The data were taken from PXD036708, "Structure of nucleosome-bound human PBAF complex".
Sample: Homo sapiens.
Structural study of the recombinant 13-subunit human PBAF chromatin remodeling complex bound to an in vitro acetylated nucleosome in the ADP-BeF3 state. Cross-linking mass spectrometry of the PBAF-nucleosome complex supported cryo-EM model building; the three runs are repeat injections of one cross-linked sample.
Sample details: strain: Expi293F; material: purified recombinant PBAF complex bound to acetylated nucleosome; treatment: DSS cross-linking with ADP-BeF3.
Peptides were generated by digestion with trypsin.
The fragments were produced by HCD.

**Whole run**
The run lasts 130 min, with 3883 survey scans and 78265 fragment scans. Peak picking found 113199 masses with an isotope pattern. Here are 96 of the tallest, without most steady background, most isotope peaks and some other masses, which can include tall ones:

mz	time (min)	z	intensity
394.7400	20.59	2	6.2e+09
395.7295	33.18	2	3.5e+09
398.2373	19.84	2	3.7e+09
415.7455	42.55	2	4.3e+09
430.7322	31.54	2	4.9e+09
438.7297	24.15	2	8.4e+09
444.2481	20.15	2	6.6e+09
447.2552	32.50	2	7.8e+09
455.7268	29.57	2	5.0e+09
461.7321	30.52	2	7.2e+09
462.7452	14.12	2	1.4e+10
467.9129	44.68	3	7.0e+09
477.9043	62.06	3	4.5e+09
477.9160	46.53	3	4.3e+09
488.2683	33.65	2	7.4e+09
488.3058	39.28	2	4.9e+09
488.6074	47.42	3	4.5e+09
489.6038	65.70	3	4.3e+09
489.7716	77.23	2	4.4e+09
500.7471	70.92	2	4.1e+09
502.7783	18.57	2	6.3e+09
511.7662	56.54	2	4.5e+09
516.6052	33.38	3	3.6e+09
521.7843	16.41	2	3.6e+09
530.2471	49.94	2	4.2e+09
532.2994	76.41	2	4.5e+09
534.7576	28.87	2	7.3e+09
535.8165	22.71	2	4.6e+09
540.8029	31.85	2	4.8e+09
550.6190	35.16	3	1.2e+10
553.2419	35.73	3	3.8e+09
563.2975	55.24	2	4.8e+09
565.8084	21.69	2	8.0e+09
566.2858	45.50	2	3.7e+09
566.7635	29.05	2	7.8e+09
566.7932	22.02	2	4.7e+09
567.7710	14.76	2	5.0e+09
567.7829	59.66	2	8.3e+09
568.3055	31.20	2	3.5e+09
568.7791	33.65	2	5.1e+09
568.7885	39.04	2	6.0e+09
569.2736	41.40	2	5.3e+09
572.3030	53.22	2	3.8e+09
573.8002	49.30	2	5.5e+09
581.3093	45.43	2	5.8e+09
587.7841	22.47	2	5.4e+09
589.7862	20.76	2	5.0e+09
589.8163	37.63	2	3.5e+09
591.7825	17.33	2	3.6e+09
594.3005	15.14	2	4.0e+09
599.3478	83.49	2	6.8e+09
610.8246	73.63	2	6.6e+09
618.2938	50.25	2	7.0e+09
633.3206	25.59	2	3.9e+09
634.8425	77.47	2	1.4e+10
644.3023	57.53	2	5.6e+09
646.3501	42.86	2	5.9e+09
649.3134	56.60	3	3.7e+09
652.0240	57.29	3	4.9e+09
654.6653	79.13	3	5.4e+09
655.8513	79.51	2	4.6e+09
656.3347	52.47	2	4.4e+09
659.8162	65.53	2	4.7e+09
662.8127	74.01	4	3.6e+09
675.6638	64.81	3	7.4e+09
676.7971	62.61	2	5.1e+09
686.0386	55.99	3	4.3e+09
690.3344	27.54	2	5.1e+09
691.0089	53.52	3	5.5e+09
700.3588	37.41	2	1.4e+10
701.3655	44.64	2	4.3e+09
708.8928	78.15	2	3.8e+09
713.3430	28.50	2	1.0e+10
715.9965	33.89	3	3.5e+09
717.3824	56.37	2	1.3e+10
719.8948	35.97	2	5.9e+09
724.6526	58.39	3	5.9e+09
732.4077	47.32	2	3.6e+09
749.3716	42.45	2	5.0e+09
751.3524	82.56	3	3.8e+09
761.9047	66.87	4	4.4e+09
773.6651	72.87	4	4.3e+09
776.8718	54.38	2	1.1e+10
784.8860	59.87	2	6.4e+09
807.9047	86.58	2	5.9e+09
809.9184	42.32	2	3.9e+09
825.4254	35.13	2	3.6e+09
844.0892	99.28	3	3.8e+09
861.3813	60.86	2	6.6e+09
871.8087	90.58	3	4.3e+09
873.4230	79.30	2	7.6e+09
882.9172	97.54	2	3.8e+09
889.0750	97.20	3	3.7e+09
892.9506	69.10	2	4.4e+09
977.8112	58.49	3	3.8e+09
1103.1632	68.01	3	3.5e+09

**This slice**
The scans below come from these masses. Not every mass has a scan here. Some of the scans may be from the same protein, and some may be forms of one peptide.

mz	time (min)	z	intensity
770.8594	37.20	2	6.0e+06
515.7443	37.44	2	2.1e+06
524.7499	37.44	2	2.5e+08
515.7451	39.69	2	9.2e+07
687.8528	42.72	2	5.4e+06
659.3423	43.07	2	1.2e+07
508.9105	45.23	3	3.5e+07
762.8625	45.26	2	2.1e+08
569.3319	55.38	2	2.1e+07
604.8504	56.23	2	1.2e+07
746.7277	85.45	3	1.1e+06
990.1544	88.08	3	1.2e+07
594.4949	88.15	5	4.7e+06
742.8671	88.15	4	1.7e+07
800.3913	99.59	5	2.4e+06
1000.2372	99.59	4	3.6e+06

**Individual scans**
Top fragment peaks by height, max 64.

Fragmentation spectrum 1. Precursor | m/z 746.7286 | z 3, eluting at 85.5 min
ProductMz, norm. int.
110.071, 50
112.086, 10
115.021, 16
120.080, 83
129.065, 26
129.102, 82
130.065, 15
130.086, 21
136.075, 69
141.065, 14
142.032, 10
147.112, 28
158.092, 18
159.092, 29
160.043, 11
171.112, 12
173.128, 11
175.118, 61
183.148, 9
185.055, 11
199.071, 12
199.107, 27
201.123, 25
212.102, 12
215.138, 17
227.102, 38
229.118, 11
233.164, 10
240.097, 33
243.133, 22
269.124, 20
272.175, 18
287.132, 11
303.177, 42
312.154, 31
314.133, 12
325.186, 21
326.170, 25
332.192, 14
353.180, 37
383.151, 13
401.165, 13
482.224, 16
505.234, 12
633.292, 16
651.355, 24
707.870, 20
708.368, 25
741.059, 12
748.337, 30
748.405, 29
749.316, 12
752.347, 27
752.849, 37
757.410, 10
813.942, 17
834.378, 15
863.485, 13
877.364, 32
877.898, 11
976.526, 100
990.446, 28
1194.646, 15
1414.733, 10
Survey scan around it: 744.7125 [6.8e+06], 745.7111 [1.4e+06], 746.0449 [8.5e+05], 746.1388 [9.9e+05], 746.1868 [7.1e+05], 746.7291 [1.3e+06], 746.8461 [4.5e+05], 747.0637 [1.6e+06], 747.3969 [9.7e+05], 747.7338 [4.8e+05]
Marked peaks:
147.112,y1 +K
332.192,y3 +GQ
1414.733,y12
707.870,y12^2
757.410,y13^2 +V
813.942,y14^2 +L
863.485,y15^2 +V
976.526,y17^2 +PE
651.355,y17^3
287.132,b3 +ASQ
129.102,y1-18
130.086,y1-17
748.405,y13-18^2
141.065,b2-18
269.124,b3-18
741.059,precursor-17^3
326.170,PEV internal
112.086,immonium R-17
708.368,y12^2 isotope
Candidate peptides:
1. ASQPEVLVPIRLDMEIDGQK | fairly high, 90%

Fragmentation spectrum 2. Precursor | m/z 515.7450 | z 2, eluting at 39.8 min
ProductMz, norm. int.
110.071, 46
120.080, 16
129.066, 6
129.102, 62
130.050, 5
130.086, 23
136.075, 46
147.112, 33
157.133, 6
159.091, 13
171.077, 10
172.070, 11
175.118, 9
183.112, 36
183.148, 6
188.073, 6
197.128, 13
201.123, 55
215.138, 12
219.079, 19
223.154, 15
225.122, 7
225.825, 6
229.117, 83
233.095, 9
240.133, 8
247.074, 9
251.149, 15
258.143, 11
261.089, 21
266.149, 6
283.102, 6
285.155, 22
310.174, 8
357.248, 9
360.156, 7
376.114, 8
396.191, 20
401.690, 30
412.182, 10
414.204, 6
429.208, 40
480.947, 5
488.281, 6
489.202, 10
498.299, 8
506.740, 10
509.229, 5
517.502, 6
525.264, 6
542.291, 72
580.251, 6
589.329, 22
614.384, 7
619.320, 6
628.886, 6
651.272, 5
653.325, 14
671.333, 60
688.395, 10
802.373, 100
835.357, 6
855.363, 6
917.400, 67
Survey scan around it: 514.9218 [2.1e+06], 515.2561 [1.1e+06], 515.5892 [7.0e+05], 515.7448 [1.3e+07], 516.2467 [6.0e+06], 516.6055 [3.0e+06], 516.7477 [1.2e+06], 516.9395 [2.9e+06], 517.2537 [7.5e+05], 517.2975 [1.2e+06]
Marked peaks:
147.112,y1 +K
429.208,y4 +D[Dehydrated]GQ
542.291,y5 +I
671.333,y6 +E
802.373,y7 +M
401.690,y7^2
917.400,y8 +D
229.117,b2 +LD
360.156,b3 +M
489.202,b4 +E
129.102,y1-18
130.086,y1-17
258.143,y2-17
412.182,y4-17
525.264,y5-17
653.325,y6-18
201.123,a2
506.740,precursor-18^2
219.079,DM-28 internal
233.095,ME-28 internal
247.074,DM internal
261.089,ME internal
283.102,D[Dehydrated]GQ internal
376.114,DME internal
Candidate peptides:
1. LDMEID[Dehydrated]GQK | fairly high, 85%

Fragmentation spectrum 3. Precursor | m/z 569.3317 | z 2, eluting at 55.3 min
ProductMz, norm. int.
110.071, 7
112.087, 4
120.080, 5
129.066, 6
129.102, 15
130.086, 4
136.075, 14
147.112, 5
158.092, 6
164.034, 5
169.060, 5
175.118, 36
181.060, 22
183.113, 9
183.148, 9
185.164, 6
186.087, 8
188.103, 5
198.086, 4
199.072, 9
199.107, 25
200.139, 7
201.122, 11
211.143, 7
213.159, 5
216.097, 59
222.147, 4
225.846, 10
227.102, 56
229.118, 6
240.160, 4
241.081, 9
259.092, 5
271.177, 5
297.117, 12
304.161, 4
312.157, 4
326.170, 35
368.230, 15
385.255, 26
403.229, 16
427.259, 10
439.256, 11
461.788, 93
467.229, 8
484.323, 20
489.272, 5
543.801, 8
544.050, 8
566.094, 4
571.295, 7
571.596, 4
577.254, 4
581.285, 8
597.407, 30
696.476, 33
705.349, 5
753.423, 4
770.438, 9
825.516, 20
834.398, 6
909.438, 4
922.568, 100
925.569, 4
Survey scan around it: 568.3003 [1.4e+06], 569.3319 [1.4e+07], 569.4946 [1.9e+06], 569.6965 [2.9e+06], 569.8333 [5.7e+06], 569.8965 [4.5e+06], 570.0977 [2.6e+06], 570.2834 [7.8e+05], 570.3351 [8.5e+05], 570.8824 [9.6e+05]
Marked peaks:
175.118,y1 +R
385.255,y3 +PI
484.323,y4 +V
597.407,y5 +L
696.476,y6 +V
825.516,y7 +E
922.568,y8 +P
461.788,y8^2
216.097,b2 +SQ
158.092,y1-17
271.177,y2-17
368.230,y3-17
198.086,b2-18
199.072,b2-17
188.103,a2
183.148,PI-28 internal
185.164,VL-28 internal
199.107,PE-28 internal
201.122,EV-28 internal
211.143,PI internal
213.159,VL internal
227.102,PE internal
229.118,EV internal
326.170,PEV internal
439.256,PEVL internal
112.087,immonium R-17
Candidate peptides:
1. SQPEVLVPIR | high, 99%

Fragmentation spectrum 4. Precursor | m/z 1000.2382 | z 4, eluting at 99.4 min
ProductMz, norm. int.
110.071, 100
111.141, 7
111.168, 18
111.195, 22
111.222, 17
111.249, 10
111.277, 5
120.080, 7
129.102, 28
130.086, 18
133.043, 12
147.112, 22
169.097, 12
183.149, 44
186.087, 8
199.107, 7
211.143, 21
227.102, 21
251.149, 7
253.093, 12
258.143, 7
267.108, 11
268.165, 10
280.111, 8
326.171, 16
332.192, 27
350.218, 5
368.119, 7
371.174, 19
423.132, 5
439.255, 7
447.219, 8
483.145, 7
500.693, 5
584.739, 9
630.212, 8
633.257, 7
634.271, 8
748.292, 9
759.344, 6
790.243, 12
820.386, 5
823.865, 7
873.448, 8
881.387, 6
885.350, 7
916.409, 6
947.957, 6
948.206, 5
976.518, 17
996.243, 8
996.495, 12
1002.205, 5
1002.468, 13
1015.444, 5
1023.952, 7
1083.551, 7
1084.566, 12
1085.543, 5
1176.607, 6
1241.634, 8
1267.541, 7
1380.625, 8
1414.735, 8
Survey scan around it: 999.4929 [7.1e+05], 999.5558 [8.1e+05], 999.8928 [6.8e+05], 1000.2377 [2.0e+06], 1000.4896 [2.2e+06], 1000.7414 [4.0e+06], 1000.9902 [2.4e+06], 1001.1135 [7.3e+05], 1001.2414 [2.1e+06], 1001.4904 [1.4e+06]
Against scan 1, the neutral mass is about 1759.76 Da heavier. Recurring here: that scan's y1, y3, y12 and y17^2.
Marked peaks:
147.112,y1 +K
332.192,y3 +GQ
447.219,y4 +D
820.386,y7 +MEI
1414.735,y12
976.518,y17^2
1176.607,y21^2
873.448,y23^3 +HE
211.143,b2 +PL
371.174,b3 +C[Carbamidomethyl]
748.292,b6 +FDD
885.350,b7 +H
500.693,b8^2 +D
584.739,b10^2 +PA
1267.541,b11 +V
634.271,b11^2
1380.625,b12 +I
759.344,b13^2 +H
823.865,b14^2 +E
916.409,b16^2 +NA
1023.952,b18^2 +SQ
129.102,y1-18
130.086,y1-17
258.143,y2-17
1015.444,b18-17^2
183.149,a2
169.097,PA internal
186.087,NA internal
199.107,PE-28 internal
227.102,PE internal
251.149,IH internal
253.093,DH internal
267.108,HE internal
268.165,PAV internal
326.171,PEV internal
350.218,VIH internal
368.119,DDH internal
423.132,C[Carbamidomethyl]FD internal
439.255,PEVL internal
483.145,DDHD internal
110.071,immonium H
120.080,immonium F
133.043,immonium C(cam)
Candidate peptides:
1. PLC[Carbamidomethyl]FDDHDPAVIHENASQPEVLVPIRLDMEIDGQK | high, 99%

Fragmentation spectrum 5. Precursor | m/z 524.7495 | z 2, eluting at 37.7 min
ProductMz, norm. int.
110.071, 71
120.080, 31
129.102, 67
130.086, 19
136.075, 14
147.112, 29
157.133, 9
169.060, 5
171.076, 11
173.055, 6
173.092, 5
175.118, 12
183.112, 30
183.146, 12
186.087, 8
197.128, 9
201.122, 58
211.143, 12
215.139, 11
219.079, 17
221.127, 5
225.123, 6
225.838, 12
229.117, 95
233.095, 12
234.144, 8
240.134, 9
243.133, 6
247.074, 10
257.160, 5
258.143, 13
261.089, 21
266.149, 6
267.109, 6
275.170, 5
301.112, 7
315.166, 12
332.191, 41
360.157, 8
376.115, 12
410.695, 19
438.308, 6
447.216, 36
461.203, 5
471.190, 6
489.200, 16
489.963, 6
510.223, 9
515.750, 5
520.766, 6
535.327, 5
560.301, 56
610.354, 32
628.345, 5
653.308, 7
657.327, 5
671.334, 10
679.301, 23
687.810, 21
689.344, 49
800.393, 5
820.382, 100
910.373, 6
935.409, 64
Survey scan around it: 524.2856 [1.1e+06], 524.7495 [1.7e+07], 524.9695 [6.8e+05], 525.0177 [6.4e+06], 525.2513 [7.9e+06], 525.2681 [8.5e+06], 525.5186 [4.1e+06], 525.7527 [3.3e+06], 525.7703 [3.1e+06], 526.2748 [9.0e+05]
Relative to scan 2, this peptide measures about 18.01 Da heavier. Recurring here: scan 2's b2, b3, b4 and y1. Moved by the same mass, divided by the ion's charge: scan 2's y4 to 447.216, y5 to 560.301, y6 to 689.344, y7 to 820.382, y7^2 to 410.695.
Marked peaks:
147.112,y1 +K
275.170,y2 +Q
332.191,y3 +G
447.216,y4 +D
560.301,y5 +I
689.344,y6 +E
820.382,y7 +M
410.695,y7^2
935.409,y8 +D
229.117,b2 +LD
360.157,b3 +M
489.200,b4 +E
129.102,y1-18
130.086,y1-17
257.160,y2-18
258.143,y2-17
315.166,y3-17
671.334,y6-18
471.190,b4-18
201.122,a2
461.203,a4
515.750,precursor-18^2
173.055,DG internal
186.087,GQ internal
215.139,EI-28 internal
219.079,DM-28 internal
225.123,EI-18 internal
233.095,ME-28 internal
243.133,EI internal
247.074,DM internal
261.089,ME internal
301.112,DGQ internal
376.115,DME internal
Candidate peptides:
1. LDMEIDGQK | high, 99%

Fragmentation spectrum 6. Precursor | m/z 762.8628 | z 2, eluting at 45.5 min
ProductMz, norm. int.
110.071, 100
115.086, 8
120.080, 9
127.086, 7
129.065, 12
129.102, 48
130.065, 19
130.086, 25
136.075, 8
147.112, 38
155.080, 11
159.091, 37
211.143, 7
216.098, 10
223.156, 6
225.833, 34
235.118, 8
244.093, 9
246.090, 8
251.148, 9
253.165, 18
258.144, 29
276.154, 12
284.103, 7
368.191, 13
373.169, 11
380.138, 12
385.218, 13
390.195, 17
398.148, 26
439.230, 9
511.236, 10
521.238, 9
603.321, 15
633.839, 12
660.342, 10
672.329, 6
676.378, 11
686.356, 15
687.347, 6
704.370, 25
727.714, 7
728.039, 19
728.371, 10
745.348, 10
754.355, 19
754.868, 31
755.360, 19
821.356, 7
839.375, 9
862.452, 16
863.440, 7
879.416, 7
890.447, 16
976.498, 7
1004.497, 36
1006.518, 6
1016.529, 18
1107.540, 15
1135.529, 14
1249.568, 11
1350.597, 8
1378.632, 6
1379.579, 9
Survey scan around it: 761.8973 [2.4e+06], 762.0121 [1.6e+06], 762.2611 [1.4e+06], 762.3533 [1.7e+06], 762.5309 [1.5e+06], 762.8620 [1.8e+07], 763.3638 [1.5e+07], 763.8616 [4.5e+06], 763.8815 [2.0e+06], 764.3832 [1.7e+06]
Marked peaks:
147.112,y1 +K
276.154,y2 +E
390.195,y3 +N
521.238,y4 +M
821.356,y6 +WN
385.218,b3 +LRD
603.321,b5 +AF
704.370,b6 +T
890.447,b7 +W
1004.497,b8 +N
1135.529,b9 +M
1249.568,b10 +N
129.102,y1-18
130.086,y1-17
258.144,y2-18
373.169,y3-17
253.165,b2-17
368.191,b3-17
439.230,b4-17
686.356,b6-18
687.347,b6-17
676.378,a6
862.452,a7
976.498,a8
1107.540,a9
754.355,precursor-17^2
216.098,NE-28 internal
244.093,NE internal
246.090,NM internal
120.080,immonium F
159.091,immonium W
Candidate peptides:
1. LRDAFTWNMNEK | high, 99%

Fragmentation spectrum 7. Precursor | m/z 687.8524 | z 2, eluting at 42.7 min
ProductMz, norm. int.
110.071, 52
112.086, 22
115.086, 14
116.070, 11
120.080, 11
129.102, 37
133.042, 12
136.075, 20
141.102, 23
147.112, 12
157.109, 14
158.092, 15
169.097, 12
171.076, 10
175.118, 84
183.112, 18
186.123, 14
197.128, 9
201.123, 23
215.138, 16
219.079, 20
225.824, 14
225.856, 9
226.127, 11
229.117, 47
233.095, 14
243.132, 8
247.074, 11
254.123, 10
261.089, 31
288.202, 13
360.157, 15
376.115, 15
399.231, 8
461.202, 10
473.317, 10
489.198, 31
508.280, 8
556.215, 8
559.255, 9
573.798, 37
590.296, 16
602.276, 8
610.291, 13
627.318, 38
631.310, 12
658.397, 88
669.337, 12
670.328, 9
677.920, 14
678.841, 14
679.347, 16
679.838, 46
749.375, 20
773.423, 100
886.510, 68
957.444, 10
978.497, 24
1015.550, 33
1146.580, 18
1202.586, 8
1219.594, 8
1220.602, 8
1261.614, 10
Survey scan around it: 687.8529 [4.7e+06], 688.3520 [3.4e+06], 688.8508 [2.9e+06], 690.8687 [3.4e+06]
Compared with scan 5, the neutral mass is about 326.21 Da heavier. Shared peaks include that scan's b2, b3 and b4. Shifted by that mass: scan 5's y1 to 473.317 (y3 here), y3 to 658.397 (y5 here), y4 to 773.423 (y6 here), y5 to 886.510 (y7 here), y6 to 1015.550 (y8 here).
Marked peaks:
175.118,y1 +R
288.202,y2 +L
473.317,y3 +K[Carbamidomethyl]
658.397,y5 +GQ
773.423,y6 +D
886.510,y7 +I
1015.550,y8 +E
508.280,y8^2
1146.580,y9 +M
573.798,y9^2
1261.614,y10 +D
631.310,y10^2
229.117,b2 +LD
360.157,b3 +M
489.198,b4 +E
157.109,y1-18
158.092,y1-17
201.123,a2
461.202,a4
678.841,precursor-18^2
679.347,precursor-17^2
215.138,EI-28 internal
219.079,DM-28 internal
233.095,ME-28 internal
243.132,EI internal
247.074,DM internal
261.089,ME internal
376.115,DME internal
112.086,immonium R-17
Candidate peptides:
1. LDMEIDGQK[Carbamidomethyl]LR | fairly high, 90%

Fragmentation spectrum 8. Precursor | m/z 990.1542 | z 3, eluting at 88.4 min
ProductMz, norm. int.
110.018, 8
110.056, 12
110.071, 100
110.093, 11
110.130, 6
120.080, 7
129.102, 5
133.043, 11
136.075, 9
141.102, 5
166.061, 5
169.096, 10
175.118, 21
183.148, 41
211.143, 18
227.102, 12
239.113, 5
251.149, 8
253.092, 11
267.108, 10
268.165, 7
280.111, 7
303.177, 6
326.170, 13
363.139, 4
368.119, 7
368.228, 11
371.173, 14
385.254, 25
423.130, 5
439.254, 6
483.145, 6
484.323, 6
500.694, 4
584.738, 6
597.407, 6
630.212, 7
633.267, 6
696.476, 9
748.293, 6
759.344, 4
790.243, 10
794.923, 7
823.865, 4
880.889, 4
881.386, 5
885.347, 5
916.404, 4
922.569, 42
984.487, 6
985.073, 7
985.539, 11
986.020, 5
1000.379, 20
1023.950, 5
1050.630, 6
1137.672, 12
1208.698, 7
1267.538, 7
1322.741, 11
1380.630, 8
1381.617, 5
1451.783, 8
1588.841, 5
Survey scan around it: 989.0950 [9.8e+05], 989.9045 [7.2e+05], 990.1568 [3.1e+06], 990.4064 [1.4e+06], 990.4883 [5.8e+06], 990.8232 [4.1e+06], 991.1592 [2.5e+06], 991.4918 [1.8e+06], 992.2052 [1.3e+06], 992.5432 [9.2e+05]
Against scan 4, this peptide measures about 1029.48 Da lighter. Recurring here: that scan's b8^2, b10^2, b11, b12, b13^2, b14^2, b16^2 and b18^2. Shifted by that mass: scan 4's y12 to 385.254 (y3 here).
Marked peaks:
175.118,y1 +R
385.254,y3 +PI
484.323,y4 +V
597.407,y5 +L
696.476,y6 +V
922.569,y8 +PE
1050.630,y9 +Q
1208.698,y11 +AS
1322.741,y12 +N
1451.783,y13 +E
1588.841,y14 +H
794.923,y14^2
211.143,b2 +PL
371.173,b3 +C[Carbamidomethyl]
633.267,b5 +FD
748.293,b6 +D
885.347,b7 +H
1000.379,b8 +D
500.694,b8^2
584.738,b10^2 +PA
1267.538,b11 +V
1380.630,b12 +I
759.344,b13^2 +H
823.865,b14^2 +E
880.889,b15^2 +N
916.404,b16^2 +A
1023.950,b18^2 +SQ
368.228,y3-17
183.148,a2
984.487,precursor-17^3
141.102,PA-28 internal
169.096,PA internal
227.102,PE internal
239.113,HE-28 internal
251.149,IH internal
253.092,DH internal
267.108,HE internal
268.165,PAV internal
326.170,PEV internal
368.119,DDH internal
423.130,C[Carbamidomethyl]FD internal
439.254,PEVL internal
483.145,DDHD internal
110.071,immonium H
120.080,immonium F
133.043,immonium C(cam)
881.386,b15^2 isotope
Candidate peptides:
1. PLC[Carbamidomethyl]FDDHDPAVIHENASQPEVLVPIR | high, 99%

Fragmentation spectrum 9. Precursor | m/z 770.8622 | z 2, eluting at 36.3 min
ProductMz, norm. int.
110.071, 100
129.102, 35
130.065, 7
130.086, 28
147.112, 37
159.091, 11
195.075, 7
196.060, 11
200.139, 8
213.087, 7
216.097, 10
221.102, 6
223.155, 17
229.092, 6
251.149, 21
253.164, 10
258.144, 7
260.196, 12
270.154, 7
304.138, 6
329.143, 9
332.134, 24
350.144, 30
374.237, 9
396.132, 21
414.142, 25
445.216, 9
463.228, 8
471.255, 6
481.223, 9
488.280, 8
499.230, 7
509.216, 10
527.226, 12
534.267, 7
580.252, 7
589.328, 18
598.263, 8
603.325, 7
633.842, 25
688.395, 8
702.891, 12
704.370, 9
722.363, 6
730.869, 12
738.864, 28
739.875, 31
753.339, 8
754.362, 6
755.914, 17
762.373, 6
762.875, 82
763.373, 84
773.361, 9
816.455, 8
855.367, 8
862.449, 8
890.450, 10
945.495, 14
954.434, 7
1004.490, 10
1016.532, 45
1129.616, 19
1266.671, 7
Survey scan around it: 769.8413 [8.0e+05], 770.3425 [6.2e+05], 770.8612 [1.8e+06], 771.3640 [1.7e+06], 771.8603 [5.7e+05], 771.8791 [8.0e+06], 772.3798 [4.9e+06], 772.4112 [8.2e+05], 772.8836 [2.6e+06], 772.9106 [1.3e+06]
Compared with scan 6, the neutral mass is about 16.00 Da heavier. Shared peaks include scan 6's b5, b6, b7, b8 and y1.
Marked peaks:
147.112,y1 +K
603.325,b5
704.370,b6 +T
890.450,b7 +W
1004.490,b8 +N
129.102,y1-18
130.086,y1-17
258.144,y2-18
773.361,y6-64
253.164,b2-17
862.449,a7
738.864,precursor-64^2
159.091,immonium W
Candidate peptides:
1. LRDAFTWNM[Oxidation]NEK | fairly high, 90%

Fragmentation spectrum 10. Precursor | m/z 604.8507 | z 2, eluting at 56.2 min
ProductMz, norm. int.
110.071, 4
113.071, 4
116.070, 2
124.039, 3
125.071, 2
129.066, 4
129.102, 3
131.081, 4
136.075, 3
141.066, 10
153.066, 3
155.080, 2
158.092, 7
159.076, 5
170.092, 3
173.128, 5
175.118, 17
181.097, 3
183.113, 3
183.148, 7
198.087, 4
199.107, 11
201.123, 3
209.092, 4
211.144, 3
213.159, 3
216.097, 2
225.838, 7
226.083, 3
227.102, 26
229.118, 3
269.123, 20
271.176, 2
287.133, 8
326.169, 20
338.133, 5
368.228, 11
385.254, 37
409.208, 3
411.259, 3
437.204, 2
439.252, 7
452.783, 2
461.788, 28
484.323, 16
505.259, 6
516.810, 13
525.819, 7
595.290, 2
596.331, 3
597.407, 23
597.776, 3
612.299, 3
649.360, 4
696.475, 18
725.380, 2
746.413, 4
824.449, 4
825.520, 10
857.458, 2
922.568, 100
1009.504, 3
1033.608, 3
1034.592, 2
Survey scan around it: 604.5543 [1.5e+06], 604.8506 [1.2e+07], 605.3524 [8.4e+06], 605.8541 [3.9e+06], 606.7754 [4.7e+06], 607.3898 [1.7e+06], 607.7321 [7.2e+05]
Compared with scan 3, the neutral mass is about 71.04 Da heavier. Shared peaks include that scan's y1, y3, y4, y5, y6, y7, y8 and y8^2. Shifted by that mass: scan 3's b2 to 287.133 (b3 here).
Marked peaks:
175.118,y1 +R
385.254,y3 +PI
484.323,y4 +V
597.407,y5 +L
696.475,y6 +V
825.520,y7 +E
922.568,y8 +P
461.788,y8^2
525.819,y9^2 +Q
159.076,b2 +AS
287.133,b3 +Q
612.299,b6 +PEV
725.380,b7 +L
824.449,b8 +V
1034.592,b10 +PI
158.092,y1-17
271.176,y2-17
368.228,y3-17
452.783,y8-18^2
1033.608,y9-17
516.810,y9-18^2
141.066,b2-18
269.123,b3-18
131.081,a2
183.148,PI-28 internal
198.087,SQ-18 internal
199.107,PE-28 internal
201.123,EV-28 internal
209.092,PE-18 internal
211.144,PI internal
213.159,VL internal
216.097,SQ internal
227.102,PE internal
229.118,EV internal
326.169,PEV internal
439.252,PEVL internal
Candidate peptides:
1. ASQPEVLVPIR | high, 99%

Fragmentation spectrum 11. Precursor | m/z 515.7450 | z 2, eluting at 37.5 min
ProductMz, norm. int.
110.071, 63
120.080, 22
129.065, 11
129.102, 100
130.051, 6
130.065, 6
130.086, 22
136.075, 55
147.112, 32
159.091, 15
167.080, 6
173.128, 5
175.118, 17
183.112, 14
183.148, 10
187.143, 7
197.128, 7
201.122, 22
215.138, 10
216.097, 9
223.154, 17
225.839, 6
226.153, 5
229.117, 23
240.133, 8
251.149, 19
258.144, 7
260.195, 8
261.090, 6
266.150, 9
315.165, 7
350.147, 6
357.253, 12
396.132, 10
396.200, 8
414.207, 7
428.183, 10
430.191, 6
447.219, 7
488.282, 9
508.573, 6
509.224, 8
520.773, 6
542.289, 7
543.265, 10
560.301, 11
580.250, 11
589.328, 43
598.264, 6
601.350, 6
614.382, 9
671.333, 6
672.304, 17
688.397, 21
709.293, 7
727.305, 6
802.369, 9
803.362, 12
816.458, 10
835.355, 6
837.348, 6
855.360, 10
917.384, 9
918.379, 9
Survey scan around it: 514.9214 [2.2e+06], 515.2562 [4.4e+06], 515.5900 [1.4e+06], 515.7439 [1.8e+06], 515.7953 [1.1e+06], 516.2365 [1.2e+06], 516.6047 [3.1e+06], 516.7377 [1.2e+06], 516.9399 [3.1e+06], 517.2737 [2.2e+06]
The same precursor as scan 2, but 2 min earlier. A modification may sit on another residue here, which would move the fragments between the two sites. Shared peaks include scan 2's b2, y1, y6 and y7.
Marked peaks:
147.112,y1 +K
447.219,y4 +DGQ
560.301,y5 +I
671.333,y6 +E[Dehydrated]
802.369,y7 +M
229.117,b2 +LD
129.102,y1-18
130.086,y1-17
258.144,y2-17
315.165,y3-17
430.191,y4-17
542.289,y5-18
201.122,a2
Candidate peptides:
1. LDME[Dehydrated]IDGQK | fairly high, 85%

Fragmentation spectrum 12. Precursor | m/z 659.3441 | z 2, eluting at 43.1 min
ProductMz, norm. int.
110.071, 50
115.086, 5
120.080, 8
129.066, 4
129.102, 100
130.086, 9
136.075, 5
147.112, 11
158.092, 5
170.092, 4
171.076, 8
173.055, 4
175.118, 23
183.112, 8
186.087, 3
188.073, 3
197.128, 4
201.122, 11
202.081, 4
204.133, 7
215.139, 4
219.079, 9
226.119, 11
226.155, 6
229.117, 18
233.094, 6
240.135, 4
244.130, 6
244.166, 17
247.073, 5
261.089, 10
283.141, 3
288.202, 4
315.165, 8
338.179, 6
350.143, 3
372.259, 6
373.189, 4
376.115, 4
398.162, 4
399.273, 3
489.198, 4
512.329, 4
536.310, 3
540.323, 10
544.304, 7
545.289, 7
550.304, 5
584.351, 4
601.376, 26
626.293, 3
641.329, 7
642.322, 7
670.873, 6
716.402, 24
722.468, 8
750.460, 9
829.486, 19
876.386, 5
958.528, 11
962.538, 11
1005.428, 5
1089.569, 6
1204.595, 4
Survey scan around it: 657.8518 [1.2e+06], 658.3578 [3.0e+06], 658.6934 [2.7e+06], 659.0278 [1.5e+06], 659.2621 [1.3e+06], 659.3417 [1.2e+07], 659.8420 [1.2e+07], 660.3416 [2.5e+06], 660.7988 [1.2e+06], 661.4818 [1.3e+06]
Relative to scan 7, this peptide measures about 57.02 Da lighter. The peaks in common include scan 7's b2, b4, y1 and y2. Moved by the same mass: scan 7's y5 to 601.376, y6 to 716.402, y7 to 829.486, y8 to 958.528, y9 to 1089.569.
Marked peaks:
175.118,y1 +R
288.202,y2 +L
601.376,y5 +GQK
716.402,y6 +D
829.486,y7 +I
958.528,y8 +E
1089.569,y9 +M
545.289,y9^2
1204.595,y10 +D
229.117,b2 +LD
489.198,b4 +ME
158.092,y1-17
399.273,y3-17
584.351,y5-17
201.122,a2
376.115,DME internal
Candidate peptides:
1. LDMEIDGQKLR | high, 99%
Probable second peptide in the scan: NSLESYAFNM[Oxidation]K [z=2] - y1 147.112, b2 202.081, b3 315.165, y5 626.293, y7 876.386, y8 1005.428

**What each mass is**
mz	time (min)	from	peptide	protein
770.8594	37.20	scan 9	LRDAFTWNM[Oxidation]NEK	SMARCB1
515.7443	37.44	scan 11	LDME[Dehydrated]IDGQK	SMARCB1
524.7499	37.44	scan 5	LDMEIDGQK	SMARCB1
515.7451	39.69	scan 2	LDMEID[Dehydrated]GQK	SMARCB1
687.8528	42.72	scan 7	LDMEIDGQK[Carbamidomethyl]LR	SMARCB1
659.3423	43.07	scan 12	LDMEIDGQKLR	SMARCB1
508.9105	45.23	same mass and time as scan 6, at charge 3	LRDAFTWNMNEK	SMARCB1
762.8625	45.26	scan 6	LRDAFTWNMNEK	SMARCB1
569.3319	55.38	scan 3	SQPEVLVPIR	SMARCB1
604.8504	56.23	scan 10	ASQPEVLVPIR	SMARCB1
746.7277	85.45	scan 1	ASQPEVLVPIRLDMEIDGQK	SMARCB1
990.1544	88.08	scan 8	PLC[Carbamidomethyl]FDDHDPAVIHENASQPEVLVPIR	SMARCB1
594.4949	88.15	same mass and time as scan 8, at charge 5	PLC[Carbamidomethyl]FDDHDPAVIHENASQPEVLVPIR	SMARCB1
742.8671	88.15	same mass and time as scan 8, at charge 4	PLC[Carbamidomethyl]FDDHDPAVIHENASQPEVLVPIR	SMARCB1
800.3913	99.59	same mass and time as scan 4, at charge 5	PLC[Carbamidomethyl]FDDHDPAVIHENASQPEVLVPIRLDMEIDGQK	SMARCB1
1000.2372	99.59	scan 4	PLC[Carbamidomethyl]FDDHDPAVIHENASQPEVLVPIRLDMEIDGQK	SMARCB1

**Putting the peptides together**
- Scans 1, 2, 3, 4, 5, 6, 7, 8, 9, 10, 11 and 12: 8 peptides of SWI/SNF-related matrix-associated actin-dependent regulator of chromatin subfamily B member 1 (SMARCB1, Q12824). These scans cover residues 165-211 of its 385 residues.